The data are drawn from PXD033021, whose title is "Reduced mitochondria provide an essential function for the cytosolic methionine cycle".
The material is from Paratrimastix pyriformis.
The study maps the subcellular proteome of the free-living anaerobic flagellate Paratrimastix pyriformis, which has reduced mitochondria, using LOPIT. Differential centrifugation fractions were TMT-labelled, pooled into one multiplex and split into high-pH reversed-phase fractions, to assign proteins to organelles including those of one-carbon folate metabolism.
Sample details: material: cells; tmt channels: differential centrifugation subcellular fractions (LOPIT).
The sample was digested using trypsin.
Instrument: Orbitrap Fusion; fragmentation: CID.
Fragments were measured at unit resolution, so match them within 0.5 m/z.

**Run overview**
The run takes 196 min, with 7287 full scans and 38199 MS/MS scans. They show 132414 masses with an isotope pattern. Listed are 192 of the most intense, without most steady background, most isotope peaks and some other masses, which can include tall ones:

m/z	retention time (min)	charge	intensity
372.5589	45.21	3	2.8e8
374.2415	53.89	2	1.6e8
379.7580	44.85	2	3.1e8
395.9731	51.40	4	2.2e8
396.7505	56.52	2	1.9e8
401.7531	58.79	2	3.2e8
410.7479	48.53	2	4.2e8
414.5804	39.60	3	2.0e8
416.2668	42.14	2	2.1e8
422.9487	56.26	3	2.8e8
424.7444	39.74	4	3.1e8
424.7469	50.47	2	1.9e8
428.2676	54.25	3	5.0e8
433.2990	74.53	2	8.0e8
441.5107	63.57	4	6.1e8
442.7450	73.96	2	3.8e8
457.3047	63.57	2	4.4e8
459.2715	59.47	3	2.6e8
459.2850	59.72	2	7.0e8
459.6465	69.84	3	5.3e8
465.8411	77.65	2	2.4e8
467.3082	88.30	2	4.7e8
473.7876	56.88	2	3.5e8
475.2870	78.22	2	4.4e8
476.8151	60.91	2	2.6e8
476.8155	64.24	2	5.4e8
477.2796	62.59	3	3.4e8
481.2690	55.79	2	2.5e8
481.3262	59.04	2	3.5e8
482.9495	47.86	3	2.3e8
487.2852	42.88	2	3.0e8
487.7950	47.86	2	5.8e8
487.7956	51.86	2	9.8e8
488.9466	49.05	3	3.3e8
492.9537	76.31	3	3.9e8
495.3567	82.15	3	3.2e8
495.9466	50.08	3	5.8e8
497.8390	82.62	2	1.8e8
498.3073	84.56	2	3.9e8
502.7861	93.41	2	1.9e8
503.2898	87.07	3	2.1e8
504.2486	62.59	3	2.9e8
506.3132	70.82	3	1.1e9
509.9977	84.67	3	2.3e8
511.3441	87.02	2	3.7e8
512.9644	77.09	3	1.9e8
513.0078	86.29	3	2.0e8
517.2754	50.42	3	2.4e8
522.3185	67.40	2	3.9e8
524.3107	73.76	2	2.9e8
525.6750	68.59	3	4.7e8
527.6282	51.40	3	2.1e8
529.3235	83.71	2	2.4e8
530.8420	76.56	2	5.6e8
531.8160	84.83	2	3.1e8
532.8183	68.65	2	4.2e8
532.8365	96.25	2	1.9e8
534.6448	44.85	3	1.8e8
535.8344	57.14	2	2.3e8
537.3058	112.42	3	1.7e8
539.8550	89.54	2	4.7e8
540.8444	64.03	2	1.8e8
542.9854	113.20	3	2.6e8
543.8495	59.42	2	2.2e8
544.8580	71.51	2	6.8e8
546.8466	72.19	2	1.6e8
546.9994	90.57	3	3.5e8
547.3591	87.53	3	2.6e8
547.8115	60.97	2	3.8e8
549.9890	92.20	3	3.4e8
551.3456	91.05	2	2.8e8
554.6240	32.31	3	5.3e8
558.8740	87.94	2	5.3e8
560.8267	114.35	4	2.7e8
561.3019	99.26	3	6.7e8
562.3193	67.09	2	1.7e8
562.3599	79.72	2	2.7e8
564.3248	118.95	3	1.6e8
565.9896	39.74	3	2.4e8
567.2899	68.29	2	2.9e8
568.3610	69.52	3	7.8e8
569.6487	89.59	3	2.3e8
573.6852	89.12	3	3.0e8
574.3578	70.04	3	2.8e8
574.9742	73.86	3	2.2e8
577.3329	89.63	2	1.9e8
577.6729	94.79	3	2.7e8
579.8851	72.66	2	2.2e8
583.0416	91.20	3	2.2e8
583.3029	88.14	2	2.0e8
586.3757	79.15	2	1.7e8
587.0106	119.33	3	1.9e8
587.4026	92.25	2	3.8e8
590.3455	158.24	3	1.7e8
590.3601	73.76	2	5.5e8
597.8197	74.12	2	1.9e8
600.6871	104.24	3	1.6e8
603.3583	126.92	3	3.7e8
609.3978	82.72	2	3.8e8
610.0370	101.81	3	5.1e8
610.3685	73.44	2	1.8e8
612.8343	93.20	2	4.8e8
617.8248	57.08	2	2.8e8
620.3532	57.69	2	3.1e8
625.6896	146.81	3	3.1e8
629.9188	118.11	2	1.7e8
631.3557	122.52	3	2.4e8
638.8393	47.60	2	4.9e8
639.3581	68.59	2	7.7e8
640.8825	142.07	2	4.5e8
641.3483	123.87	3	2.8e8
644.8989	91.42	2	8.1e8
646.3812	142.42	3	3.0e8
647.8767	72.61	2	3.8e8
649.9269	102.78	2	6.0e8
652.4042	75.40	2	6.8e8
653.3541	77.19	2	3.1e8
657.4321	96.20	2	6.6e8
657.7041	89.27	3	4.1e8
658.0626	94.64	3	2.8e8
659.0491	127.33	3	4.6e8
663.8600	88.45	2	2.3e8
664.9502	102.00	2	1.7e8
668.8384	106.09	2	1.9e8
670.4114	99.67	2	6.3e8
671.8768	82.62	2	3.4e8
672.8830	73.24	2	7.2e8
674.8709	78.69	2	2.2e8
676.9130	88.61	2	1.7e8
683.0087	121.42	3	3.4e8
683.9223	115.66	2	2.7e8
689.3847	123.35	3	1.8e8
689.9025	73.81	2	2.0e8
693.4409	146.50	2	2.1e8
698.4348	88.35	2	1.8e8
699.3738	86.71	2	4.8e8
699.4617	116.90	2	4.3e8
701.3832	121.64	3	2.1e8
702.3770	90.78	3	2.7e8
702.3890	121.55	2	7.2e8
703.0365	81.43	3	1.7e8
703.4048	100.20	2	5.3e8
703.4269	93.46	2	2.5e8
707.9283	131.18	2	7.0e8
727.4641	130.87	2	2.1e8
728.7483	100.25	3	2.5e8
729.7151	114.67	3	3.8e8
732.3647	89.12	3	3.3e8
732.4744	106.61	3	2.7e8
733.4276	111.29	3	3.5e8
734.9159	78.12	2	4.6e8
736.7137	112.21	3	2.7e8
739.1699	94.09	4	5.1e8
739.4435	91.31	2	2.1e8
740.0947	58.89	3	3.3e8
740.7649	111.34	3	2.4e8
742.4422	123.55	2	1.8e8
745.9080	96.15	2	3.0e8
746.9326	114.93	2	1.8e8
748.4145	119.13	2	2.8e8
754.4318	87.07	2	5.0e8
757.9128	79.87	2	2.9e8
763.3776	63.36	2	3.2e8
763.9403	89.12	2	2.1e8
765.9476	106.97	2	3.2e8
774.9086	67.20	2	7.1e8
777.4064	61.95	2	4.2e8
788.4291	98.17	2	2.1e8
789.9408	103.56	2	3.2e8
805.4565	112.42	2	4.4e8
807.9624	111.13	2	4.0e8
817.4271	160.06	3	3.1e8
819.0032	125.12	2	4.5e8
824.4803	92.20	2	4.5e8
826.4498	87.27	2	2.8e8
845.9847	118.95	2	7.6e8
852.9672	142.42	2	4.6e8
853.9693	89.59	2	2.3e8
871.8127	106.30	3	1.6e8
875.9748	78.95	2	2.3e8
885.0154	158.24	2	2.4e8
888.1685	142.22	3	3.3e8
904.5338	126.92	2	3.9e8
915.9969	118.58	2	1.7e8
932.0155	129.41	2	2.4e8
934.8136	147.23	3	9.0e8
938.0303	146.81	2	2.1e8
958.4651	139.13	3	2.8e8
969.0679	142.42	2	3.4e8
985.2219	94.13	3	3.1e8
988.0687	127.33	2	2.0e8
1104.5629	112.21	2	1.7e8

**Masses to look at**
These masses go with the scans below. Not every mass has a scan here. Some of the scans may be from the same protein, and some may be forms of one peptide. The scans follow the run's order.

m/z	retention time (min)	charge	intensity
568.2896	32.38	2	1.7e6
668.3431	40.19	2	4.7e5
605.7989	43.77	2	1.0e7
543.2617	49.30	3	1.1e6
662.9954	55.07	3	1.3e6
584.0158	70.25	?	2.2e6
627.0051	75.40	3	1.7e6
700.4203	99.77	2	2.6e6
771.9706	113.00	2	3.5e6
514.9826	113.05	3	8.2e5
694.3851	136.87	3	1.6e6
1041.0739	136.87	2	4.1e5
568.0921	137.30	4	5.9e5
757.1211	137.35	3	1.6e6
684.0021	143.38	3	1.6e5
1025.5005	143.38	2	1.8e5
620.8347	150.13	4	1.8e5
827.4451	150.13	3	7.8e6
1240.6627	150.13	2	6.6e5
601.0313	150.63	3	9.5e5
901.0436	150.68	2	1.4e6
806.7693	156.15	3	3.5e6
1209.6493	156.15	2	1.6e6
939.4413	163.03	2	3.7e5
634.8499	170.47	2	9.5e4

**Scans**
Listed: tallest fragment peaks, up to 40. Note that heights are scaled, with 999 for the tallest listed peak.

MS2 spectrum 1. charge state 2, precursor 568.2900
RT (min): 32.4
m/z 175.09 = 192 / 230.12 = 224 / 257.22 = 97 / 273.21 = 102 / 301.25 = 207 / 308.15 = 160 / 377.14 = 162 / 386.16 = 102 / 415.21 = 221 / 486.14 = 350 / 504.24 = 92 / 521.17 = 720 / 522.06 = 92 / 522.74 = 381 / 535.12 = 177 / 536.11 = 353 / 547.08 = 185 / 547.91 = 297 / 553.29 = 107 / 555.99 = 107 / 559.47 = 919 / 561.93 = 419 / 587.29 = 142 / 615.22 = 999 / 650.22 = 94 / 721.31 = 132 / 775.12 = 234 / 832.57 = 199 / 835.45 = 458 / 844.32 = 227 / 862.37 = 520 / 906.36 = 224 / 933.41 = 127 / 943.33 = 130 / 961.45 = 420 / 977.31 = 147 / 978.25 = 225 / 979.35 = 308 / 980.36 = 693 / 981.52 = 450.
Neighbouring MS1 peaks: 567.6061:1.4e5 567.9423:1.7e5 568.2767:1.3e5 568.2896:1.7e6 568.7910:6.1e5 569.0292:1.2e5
Peak annotations:
175.09  y1
257.22  y2-17
273.21  a1
301.25  b1
415.21  b2
486.14  b3
504.24  y4-17
521.17  y4
522.06  y4 isotope
559.47  precursor-18^2
587.29  a4
615.22  b4
650.22  y5
721.31  y6
835.45  y7
844.32  b6-18
862.37  b6
933.41  a7
943.33  b7-18
961.45  b7
Match: [TMT6plex]-ANAEC[Carbamidomethyl]SVR
Conf.: firm, 99%
Source protein: ABM domain-containing protein (PAPYR_4513, A0ABQ8URU5)

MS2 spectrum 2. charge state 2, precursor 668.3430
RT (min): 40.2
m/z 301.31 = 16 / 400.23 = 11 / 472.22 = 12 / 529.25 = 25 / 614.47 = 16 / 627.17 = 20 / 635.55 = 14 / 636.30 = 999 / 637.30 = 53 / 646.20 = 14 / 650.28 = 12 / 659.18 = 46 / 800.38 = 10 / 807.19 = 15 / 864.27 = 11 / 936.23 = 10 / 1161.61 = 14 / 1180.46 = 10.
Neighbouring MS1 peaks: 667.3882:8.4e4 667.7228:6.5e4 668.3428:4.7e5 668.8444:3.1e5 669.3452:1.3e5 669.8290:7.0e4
Peak annotations:
472.22  y4
529.25  b3
659.18  precursor-18^2
1161.61  b9
Match: [TMT6plex]-AVESM[Oxidation]TPAER
Conf.: good, 90%
Source protein: HECT E3 ubiquitin ligase (PAPYR_11101, A0ABQ8U8Q8)

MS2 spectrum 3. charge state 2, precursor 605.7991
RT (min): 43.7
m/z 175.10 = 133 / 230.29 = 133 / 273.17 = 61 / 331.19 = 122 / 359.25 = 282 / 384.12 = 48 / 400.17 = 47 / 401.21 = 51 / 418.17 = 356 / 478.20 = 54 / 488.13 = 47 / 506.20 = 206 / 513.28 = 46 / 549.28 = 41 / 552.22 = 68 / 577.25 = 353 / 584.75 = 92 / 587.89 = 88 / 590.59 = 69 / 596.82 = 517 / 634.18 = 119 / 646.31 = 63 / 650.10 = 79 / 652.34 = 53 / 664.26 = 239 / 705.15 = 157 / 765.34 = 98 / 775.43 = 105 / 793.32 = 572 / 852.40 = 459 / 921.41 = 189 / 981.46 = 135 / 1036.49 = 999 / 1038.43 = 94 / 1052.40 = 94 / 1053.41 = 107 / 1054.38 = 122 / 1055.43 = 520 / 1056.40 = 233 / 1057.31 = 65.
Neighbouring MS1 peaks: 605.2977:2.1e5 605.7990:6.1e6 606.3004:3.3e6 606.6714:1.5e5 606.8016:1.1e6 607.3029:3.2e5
Peak annotations:
175.10  y1
273.17  y2-17
331.19  a1
359.25  b1
400.17  y3-18
401.21  y3-17
418.17  y3
478.20  a2
488.13  b2-18
506.20  b2
549.28  a3
577.25  b3
596.82  precursor-18^2
634.18  y5
646.31  b4-18
664.26  b4
705.15  y6
765.34  a5
775.43  b5-18
793.32  b5
852.40  y7
921.41  b6
1036.49  b7
Match: [TMT6plex]-EFASEQDR
Conf.: firm, 99%
Source protein: HECT E3 ubiquitin ligase (PAPYR_11101, A0ABQ8U8Q8)

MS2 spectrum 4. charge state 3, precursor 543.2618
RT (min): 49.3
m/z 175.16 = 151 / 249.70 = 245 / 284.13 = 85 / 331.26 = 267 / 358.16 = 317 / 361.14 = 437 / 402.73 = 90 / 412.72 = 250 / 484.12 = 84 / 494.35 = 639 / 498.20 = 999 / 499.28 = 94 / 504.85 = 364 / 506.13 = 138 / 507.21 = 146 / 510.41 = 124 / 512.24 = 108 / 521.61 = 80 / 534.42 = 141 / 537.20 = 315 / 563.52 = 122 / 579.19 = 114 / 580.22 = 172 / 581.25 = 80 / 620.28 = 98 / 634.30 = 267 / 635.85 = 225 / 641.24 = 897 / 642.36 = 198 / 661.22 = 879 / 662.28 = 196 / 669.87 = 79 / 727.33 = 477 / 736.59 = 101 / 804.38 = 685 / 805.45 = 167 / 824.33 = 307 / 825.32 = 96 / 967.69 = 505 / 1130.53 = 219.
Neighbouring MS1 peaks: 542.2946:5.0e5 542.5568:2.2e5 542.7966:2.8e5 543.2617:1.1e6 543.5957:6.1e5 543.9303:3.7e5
Peak annotations:
175.16  y1
249.70  y4^2
331.26  y5^2
358.16  b1
361.14  y3
402.73  b5^2
412.72  y6^2
484.12  b6^2 or a3
494.35  y7^2
498.20  y4
499.28  y4 isotope
512.24  b3
537.20  precursor-18^3
634.30  b8^2
635.85  y10^2
641.24  b4
642.36  b4 isotope
661.22  y5
662.28  y5 isotope
669.87  b9^2
727.33  b10^2
804.38  b5
805.45  b5 isotope
824.33  y6
825.32  y6 isotope
1130.53  b7
Match: [TMT6plex]-QPGEYYYHADR
Conf.: firm, 99%
Source protein: Hemolysin-iii channel protein (PAPYR_116, A0ABQ8UYP5)

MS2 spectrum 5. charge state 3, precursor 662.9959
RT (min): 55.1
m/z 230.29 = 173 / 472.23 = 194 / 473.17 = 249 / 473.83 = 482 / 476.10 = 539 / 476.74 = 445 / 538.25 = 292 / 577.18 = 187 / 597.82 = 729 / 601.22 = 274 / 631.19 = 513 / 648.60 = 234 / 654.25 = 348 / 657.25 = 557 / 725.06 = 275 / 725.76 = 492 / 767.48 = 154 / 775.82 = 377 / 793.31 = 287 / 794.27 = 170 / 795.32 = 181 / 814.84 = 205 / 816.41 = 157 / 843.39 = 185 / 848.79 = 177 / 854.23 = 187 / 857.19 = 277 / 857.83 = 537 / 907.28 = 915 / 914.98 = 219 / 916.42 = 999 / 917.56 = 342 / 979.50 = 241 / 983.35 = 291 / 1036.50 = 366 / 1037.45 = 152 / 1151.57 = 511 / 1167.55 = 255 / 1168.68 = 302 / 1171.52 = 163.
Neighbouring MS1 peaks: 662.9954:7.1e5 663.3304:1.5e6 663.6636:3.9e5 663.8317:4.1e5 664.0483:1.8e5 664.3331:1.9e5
Relative to scan 3, the neutral mass is about 776.38 Da heavier. Shared peaks include scan 3's b3, b5 and b7.
Peak annotations:
476.10  y7^2
538.25  y4
577.18  b3
597.82  y9^2
657.25  precursor-18^3
725.76  b10^2
775.82  b11^2
793.31  b5
794.27  b5 isotope
795.32  y6
814.84  y13^2
848.79  b12-18^2 or b12-17^2
857.83  b12^2
907.28  b13^2
1036.50  b7
1037.45  b7 isotope
Match: [TMT6plex]-EFASEQDRQETYVR
Conf.: firm, 99%
Source protein: HECT E3 ubiquitin ligase (PAPYR_11101, A0ABQ8U8Q8)

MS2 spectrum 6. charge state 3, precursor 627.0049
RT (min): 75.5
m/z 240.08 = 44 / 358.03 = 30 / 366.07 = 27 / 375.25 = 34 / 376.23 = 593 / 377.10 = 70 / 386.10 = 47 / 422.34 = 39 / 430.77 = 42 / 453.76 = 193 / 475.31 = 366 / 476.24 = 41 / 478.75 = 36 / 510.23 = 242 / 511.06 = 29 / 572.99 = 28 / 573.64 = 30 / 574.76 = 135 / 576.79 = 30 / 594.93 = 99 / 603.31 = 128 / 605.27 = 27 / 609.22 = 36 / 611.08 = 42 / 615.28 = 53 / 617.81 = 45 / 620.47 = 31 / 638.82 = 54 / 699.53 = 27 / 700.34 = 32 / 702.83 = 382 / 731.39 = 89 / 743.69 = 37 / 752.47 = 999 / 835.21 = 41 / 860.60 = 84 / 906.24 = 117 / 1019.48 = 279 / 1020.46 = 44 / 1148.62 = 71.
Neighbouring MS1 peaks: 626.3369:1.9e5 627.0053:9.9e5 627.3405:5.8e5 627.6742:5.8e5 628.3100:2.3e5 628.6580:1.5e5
Peak annotations:
376.23  y1
377.10  y1 isotope
430.77  y5^2
453.76  b6^2
475.31  y2
476.24  y2 isotope
510.23  b7^2
574.76  b8^2
603.31  y3
638.82  b9^2
702.83  b10^2
731.39  y4
752.47  b11^2
835.21  b5
860.60  y5
906.24  b6
1019.48  b7
1020.46  b7 isotope
1148.62  b8
Match: [TMT6plex]-TDTC[Carbamidomethyl]QAIEQQVK[TMT6plex]
Conf.: firm, 99%
Source protein: EF-hand domain-containing protein (PAPYR_6433, A0ABQ8UF50)

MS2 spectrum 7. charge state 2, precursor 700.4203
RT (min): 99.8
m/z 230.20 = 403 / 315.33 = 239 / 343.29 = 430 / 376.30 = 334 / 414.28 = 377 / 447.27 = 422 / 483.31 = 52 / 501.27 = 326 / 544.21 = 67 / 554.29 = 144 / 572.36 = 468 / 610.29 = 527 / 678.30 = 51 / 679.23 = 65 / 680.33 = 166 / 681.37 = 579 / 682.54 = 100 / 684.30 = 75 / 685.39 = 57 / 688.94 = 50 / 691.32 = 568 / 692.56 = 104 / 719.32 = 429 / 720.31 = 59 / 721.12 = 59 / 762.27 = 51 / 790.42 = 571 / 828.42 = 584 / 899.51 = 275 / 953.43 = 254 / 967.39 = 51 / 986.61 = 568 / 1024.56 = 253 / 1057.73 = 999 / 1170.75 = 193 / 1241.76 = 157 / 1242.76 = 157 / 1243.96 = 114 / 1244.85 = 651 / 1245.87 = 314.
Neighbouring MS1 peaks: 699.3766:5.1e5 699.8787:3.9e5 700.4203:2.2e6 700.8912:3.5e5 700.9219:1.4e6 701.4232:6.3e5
Peak annotations:
315.33  a1
343.29  b1
376.30  y1
414.28  b2
447.27  y2
483.31  b3-18
501.27  b3
554.29  b4-18
572.36  b4
610.29  y3
681.37  y4
682.54  y4 isotope
691.32  precursor-18^2
719.32  b5
720.31  b5 isotope
790.42  b6
828.42  y5
899.51  y6
953.43  b7
986.61  y7
1024.56  b8
1057.73  y8
Match: [TMT6plex]-IASAFAYAK[TMT6plex]
Conf.: firm, 99%
Source protein: HECT E3 ubiquitin ligase (PAPYR_11101, A0ABQ8U8Q8)

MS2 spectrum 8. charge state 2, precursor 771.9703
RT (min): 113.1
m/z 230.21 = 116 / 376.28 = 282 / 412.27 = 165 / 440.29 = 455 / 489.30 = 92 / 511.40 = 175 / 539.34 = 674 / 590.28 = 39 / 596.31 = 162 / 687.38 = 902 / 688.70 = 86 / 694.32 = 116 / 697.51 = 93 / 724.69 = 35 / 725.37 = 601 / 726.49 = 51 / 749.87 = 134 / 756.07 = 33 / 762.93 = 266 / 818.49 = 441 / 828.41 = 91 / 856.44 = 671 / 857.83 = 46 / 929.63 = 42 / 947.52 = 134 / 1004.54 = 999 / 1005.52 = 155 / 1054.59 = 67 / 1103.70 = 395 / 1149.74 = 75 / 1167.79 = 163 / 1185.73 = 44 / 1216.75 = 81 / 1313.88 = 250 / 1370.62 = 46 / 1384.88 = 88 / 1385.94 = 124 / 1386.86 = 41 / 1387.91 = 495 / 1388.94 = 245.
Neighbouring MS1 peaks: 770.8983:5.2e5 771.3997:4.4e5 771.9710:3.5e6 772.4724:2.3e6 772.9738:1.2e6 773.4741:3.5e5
Peak annotations:
376.28  y1
412.27  a2
440.29  b2
489.30  y2
511.40  a3
539.34  b3
590.28  y3
596.31  b4
687.38  y4
697.51  a5
725.37  b5
726.49  b5 isotope
762.93  precursor-18^2
818.49  y5
828.41  a6
856.44  b6
929.63  y6-18
947.52  y6
1004.54  y7
1005.52  y7 isotope
1054.59  b8
1103.70  y8
1149.74  b9-18
1167.79  b9
1216.75  y9
Match: [TMT6plex]-PLVGEMPTLK[TMT6plex]
Conf.: firm, 99%
Source protein: HECT E3 ubiquitin ligase (PAPYR_11101, A0ABQ8U8Q8)

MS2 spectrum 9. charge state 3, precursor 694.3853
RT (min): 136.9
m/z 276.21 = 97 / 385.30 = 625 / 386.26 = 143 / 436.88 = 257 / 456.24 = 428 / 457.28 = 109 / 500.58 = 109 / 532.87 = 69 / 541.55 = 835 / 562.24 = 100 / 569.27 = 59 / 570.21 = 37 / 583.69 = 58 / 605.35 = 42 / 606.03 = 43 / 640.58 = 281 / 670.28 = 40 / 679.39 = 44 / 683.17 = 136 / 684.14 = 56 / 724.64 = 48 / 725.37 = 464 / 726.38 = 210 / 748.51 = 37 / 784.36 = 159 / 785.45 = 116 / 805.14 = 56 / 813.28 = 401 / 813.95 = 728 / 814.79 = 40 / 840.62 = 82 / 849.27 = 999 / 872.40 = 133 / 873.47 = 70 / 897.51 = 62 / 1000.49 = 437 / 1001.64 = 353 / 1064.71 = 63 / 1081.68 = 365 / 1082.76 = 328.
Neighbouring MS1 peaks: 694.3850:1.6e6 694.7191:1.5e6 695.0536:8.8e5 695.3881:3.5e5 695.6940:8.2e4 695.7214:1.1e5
Peak annotations:
385.30  y3
386.26  y3 isotope
436.88  b6^2
456.24  y4
457.28  y4 isotope
541.55  y10^2
562.24  b4
569.27  y5
583.69  b9-18^2
605.35  y11^2
640.58  b10-18^2
725.37  b5
726.38  b5 isotope
784.36  y7
813.28  b13^2
849.27  b14^2
872.40  b6
873.47  b6 isotope
897.51  y8
1000.49  b7
1001.64  b7 isotope
1081.68  y10
Match: [TMT6plex]-GFGAYFQPSITNIAPIR
Conf.: firm, 99%
Source protein: HECT E3 ubiquitin ligase (PAPYR_11101, A0ABQ8U8Q8)

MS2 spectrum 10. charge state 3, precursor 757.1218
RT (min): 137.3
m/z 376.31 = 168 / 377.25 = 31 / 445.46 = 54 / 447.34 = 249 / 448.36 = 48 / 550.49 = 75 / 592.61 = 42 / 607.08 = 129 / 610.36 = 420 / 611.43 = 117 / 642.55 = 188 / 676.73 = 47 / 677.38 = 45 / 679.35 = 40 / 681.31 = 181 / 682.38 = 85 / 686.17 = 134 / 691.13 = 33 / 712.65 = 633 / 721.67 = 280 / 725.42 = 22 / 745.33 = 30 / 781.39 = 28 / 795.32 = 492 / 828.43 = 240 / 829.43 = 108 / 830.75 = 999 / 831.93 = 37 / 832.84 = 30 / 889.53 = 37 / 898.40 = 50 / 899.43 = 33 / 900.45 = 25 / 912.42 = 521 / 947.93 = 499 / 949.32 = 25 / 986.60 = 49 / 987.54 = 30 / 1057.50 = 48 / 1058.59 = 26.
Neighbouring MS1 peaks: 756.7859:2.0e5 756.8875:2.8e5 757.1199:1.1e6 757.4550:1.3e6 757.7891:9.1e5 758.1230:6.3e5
Compared with scan 7, this peptide measures about 869.52 Da heavier. Recurring here: that scan's y1, y2, y3, y4, y5 and y8.
Peak annotations:
376.31  y1
377.25  y1 isotope
445.46  b6^2
447.34  y2
448.36  y2 isotope
550.49  b8^2
607.08  b9^2
610.36  y3
611.43  y3 isotope
642.55  y10^2 or b10^2
679.35  b4
681.31  y4
682.38  y4 isotope
686.17  b11^2
691.13  y11^2
712.65  b12-18^2
721.67  b12^2
795.32  b13^2
828.43  y5
829.43  y5 isotope
830.75  b14^2
889.53  b6
912.42  b15^2
947.93  b16^2
1057.50  y8
1058.59  y8 isotope
Match: [TMT6plex]-QAHLPLPLIASAFAYAK[TMT6plex]
Conf.: firm, 99%
Source protein: HECT E3 ubiquitin ligase (PAPYR_11101, A0ABQ8U8Q8)

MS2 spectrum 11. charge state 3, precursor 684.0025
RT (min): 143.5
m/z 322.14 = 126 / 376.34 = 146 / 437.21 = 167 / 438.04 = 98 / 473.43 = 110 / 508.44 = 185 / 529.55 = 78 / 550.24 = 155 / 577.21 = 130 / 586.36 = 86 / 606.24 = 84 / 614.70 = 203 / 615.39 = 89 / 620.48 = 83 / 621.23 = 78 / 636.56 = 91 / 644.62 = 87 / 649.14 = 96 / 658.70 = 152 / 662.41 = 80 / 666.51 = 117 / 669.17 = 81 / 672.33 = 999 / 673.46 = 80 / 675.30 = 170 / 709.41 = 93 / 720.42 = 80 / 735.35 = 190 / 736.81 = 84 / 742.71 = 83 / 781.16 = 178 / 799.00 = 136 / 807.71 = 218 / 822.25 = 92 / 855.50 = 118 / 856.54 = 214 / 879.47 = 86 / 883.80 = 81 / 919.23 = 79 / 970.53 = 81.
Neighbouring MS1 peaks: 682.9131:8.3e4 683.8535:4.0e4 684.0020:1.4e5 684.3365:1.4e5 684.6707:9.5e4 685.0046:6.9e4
Peak annotations:
322.14  y2
437.21  y3
529.55  b7^2
550.24  y4
577.21  b8-18^2 or b3
586.36  b8^2
614.70  b9^2
735.35  y6
822.25  y7
855.50  b5
879.47  y8
970.53  b6
Match: [TMT6plex]-LFSMFDSNGSGQIDFR
Conf.: firm, 99%
Source protein: EF-hand domain-containing protein (PAPYR_6433, A0ABQ8UF50)

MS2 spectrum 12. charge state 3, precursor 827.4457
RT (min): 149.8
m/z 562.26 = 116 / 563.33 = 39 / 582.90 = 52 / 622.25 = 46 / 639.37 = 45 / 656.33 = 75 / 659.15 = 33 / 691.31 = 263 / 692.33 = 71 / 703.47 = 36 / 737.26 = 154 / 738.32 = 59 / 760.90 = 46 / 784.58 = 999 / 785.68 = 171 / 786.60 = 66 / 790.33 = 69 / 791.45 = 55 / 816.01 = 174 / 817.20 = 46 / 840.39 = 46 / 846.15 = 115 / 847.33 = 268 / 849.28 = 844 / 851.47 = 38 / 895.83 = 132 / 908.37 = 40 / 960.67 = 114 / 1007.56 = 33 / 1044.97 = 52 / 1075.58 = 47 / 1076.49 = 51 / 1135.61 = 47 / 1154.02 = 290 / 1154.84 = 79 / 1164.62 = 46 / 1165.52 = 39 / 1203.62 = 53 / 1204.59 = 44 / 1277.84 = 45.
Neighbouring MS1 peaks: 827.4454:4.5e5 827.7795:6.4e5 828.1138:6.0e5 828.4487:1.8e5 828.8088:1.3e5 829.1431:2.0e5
Peak annotations:
562.26  y4
563.33  y4 isotope
656.33  b4
691.31  y5
692.33  y5 isotope
703.47  b10^2
760.90  b11^2
784.58  b5
785.68  b5 isotope
790.33  y6
846.15  b13^2
847.33  y7
849.28  y14^2
895.83  b14^2
1075.58  y9
1154.02  b18^2
1164.62  b8
1165.52  b8 isotope
1203.62  y10
1204.59  y10 isotope
1277.84  b9
Match: [TMT6plex]-IEIAQPPWLQDLGVEC[Carbamidomethyl]QVR
Conf.: firm, 99%
Source protein: HECT E3 ubiquitin ligase (PAPYR_11101, A0ABQ8U8Q8)

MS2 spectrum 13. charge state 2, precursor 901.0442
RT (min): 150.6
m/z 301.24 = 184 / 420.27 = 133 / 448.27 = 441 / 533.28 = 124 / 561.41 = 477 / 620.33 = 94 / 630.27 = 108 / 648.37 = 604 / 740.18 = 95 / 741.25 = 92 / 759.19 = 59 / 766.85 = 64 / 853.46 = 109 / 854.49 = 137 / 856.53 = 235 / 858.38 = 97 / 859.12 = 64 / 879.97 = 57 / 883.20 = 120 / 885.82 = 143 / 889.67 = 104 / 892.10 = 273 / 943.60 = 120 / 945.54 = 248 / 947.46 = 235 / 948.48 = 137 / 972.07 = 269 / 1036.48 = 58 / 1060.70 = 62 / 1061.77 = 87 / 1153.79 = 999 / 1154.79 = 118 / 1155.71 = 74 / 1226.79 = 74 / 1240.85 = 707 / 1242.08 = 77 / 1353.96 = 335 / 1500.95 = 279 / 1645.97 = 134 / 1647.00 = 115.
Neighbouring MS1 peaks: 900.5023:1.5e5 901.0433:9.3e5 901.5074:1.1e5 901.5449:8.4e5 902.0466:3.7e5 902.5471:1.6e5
Peak annotations:
301.24  b1
420.27  a2
448.27  b2
533.28  a3
561.41  b3
630.27  b4-18
648.37  b4
856.53  y8
858.38  b6
892.10  precursor-18^2
943.60  y9
945.54  b7
1153.79  y11
1154.79  y11 isotope
1155.71  b9
1226.79  b10
1240.85  y12
1353.96  y13
1500.95  y14
Match: [TMT6plex]-AFLSPLSPLALSSLR
Conf.: firm, 99%
Source protein: HECT E3 ubiquitin ligase (PAPYR_11101, A0ABQ8U8Q8)

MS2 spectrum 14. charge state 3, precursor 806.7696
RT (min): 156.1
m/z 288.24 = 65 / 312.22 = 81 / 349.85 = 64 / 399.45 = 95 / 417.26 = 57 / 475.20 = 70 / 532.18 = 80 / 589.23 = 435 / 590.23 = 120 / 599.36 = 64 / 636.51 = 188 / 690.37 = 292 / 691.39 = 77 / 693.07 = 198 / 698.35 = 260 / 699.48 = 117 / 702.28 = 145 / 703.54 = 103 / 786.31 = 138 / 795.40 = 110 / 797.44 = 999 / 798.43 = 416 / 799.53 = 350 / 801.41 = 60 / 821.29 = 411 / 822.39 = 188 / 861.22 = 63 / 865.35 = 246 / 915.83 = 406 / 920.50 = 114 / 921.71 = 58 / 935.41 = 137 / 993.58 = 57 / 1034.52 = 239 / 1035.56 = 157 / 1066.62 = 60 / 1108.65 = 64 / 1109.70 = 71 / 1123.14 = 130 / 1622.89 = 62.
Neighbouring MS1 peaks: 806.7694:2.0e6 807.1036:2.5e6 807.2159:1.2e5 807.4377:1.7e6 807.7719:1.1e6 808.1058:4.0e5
Peak annotations:
288.24  y2
349.85  b5^2
399.45  b6^2
417.26  y3
532.18  y4
589.23  y5
590.23  y5 isotope
599.36  b4
636.51  b10^2
690.37  y6
691.39  y6 isotope
693.07  b11^2
698.35  b5
699.48  b5 isotope
797.44  b6
798.43  b6 isotope
821.29  y7
822.39  y7 isotope
861.22  y15^2
865.35  b14^2
915.83  b15^2
920.50  y8
935.41  b16-18^2 or b16-17^2
993.58  b8
1034.52  y9
1035.56  y9 isotope
1066.62  y19^2
1108.65  b9
Match: [TMT6plex]-GLQAVVPVDYLNVMTGDELR
Conf.: firm, 99%
Source protein: HECT E3 ubiquitin ligase (PAPYR_11101, A0ABQ8U8Q8)

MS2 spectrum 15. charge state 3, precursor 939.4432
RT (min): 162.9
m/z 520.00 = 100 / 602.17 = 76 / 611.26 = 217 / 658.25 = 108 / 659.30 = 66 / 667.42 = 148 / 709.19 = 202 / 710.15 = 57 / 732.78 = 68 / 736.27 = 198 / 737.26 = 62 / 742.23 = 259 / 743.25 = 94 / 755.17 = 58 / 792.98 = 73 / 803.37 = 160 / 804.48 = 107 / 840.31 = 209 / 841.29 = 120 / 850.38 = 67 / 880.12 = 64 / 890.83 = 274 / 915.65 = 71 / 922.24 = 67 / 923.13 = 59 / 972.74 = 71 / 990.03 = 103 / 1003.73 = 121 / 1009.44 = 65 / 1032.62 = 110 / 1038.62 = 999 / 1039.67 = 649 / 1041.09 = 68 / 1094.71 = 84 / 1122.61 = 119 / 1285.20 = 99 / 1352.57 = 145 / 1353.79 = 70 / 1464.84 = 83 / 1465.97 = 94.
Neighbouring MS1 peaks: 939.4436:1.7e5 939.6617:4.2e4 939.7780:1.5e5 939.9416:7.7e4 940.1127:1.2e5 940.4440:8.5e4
Peak annotations:
736.27  y7
737.26  y7 isotope
803.37  b5
804.48  b5 isotope
850.38  y8
1041.09  b17^2
1352.57  y13
1464.84  b11
Match: [TMT6plex]-LLYAITN[Deamidated]C[Carbamidomethyl]TAIDNDGTNPEGGFTE
Conf.: tentative, 50%
Lower-ranked matches: [TMT6plex]-LLYAITNC[Carbamidomethyl]TAIDN[Deamidated]DGTNPEGGFTE [speculative, 5%]; other [tentative, 45%]
Source protein: HECT E3 ubiquitin ligase (PAPYR_11101, A0ABQ8U8Q8), if the peptide is right

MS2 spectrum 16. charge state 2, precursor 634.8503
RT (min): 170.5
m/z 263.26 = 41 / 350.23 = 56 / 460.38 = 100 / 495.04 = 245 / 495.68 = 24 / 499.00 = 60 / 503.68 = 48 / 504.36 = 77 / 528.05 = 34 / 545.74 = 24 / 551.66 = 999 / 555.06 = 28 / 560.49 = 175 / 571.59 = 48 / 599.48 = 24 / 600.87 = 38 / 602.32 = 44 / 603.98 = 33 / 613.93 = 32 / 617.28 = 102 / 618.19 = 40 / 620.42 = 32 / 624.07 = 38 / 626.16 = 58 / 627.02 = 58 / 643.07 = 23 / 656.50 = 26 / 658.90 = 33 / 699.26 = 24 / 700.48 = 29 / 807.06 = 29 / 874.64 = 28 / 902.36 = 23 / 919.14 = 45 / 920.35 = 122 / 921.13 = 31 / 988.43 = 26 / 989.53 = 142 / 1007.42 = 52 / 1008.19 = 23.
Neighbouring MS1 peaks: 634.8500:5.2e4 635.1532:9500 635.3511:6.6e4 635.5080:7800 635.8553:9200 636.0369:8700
Peak annotations: no ion series assigned
Match: no peptide assigned

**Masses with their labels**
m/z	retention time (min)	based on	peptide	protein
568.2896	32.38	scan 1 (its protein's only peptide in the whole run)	[TMT6plex]-ANAEC[Carbamidomethyl]SVR	ABM domain-containing protein (A0ABQ8URU5) (rests on one peptide)
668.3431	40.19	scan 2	[TMT6plex]-AVESM[Oxidation]TPAER	HECT E3 ubiquitin ligase (A0ABQ8U8Q8)
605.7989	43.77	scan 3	[TMT6plex]-EFASEQDR	HECT E3 ubiquitin ligase (A0ABQ8U8Q8)
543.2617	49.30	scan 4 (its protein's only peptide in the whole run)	[TMT6plex]-QPGEYYYHADR	Hemolysin-iii channel protein (A0ABQ8UYP5) (rests on one peptide)
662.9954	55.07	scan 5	[TMT6plex]-EFASEQDRQETYVR	HECT E3 ubiquitin ligase (A0ABQ8U8Q8)
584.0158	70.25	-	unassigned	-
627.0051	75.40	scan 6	[TMT6plex]-TDTC[Carbamidomethyl]QAIEQQVK[TMT6plex]	EF-hand domain-containing protein (A0ABQ8UF50)
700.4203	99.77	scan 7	[TMT6plex]-IASAFAYAK[TMT6plex]	HECT E3 ubiquitin ligase (A0ABQ8U8Q8)
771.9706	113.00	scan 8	[TMT6plex]-PLVGEMPTLK[TMT6plex]	HECT E3 ubiquitin ligase (A0ABQ8U8Q8)
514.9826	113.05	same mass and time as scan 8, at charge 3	[TMT6plex]-PLVGEMPTLK[TMT6plex]	HECT E3 ubiquitin ligase (A0ABQ8U8Q8)
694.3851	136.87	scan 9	[TMT6plex]-GFGAYFQPSITNIAPIR	HECT E3 ubiquitin ligase (A0ABQ8U8Q8)
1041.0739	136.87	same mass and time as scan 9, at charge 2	[TMT6plex]-GFGAYFQPSITNIAPIR	HECT E3 ubiquitin ligase (A0ABQ8U8Q8)
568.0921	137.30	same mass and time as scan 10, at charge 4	[TMT6plex]-QAHLPLPLIASAFAYAK[TMT6plex]	HECT E3 ubiquitin ligase (A0ABQ8U8Q8)
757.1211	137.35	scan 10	[TMT6plex]-QAHLPLPLIASAFAYAK[TMT6plex]	HECT E3 ubiquitin ligase (A0ABQ8U8Q8)
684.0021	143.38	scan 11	[TMT6plex]-LFSMFDSNGSGQIDFR	EF-hand domain-containing protein (A0ABQ8UF50)
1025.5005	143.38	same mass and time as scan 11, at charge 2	[TMT6plex]-LFSMFDSNGSGQIDFR	EF-hand domain-containing protein (A0ABQ8UF50)
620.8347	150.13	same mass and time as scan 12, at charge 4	[TMT6plex]-IEIAQPPWLQDLGVEC[Carbamidomethyl]QVR	HECT E3 ubiquitin ligase (A0ABQ8U8Q8)
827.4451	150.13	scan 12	[TMT6plex]-IEIAQPPWLQDLGVEC[Carbamidomethyl]QVR	HECT E3 ubiquitin ligase (A0ABQ8U8Q8)
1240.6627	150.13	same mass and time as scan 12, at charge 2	[TMT6plex]-IEIAQPPWLQDLGVEC[Carbamidomethyl]QVR	HECT E3 ubiquitin ligase (A0ABQ8U8Q8)
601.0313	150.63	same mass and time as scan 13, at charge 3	[TMT6plex]-AFLSPLSPLALSSLR	HECT E3 ubiquitin ligase (A0ABQ8U8Q8)
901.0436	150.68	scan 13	[TMT6plex]-AFLSPLSPLALSSLR	HECT E3 ubiquitin ligase (A0ABQ8U8Q8)
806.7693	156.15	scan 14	[TMT6plex]-GLQAVVPVDYLNVMTGDELR	HECT E3 ubiquitin ligase (A0ABQ8U8Q8)
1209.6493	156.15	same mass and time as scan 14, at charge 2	[TMT6plex]-GLQAVVPVDYLNVMTGDELR	HECT E3 ubiquitin ligase (A0ABQ8U8Q8)
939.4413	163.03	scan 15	[TMT6plex]-LLYAITN[Deamidated]C[Carbamidomethyl]TAIDNDGTNPEGGFTE (uncertain)	HECT E3 ubiquitin ligase (A0ABQ8U8Q8), if the peptide is right
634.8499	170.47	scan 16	unassigned	-

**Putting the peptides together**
- Scans 2, 3, 5, 7, 8, 9, 10, 12, 13 and 14: 10 peptides of HECT E3 ubiquitin ligase (PAPYR_11101, A0ABQ8U8Q8). These scans cover residues 2587-2601, 2767-2783, 2806-2824, 2890-2906, 3016-3029, 3314-3323, 3432-3451 and 3487-3496 of its 3582 residues. Scan 15 may belong here too.
- Scans 6 and 11: 2 peptides of EF-hand domain-containing protein (PAPYR_6433, A0ABQ8UF50). These scans cover residues 81-96 and 177-188 of its 337 residues.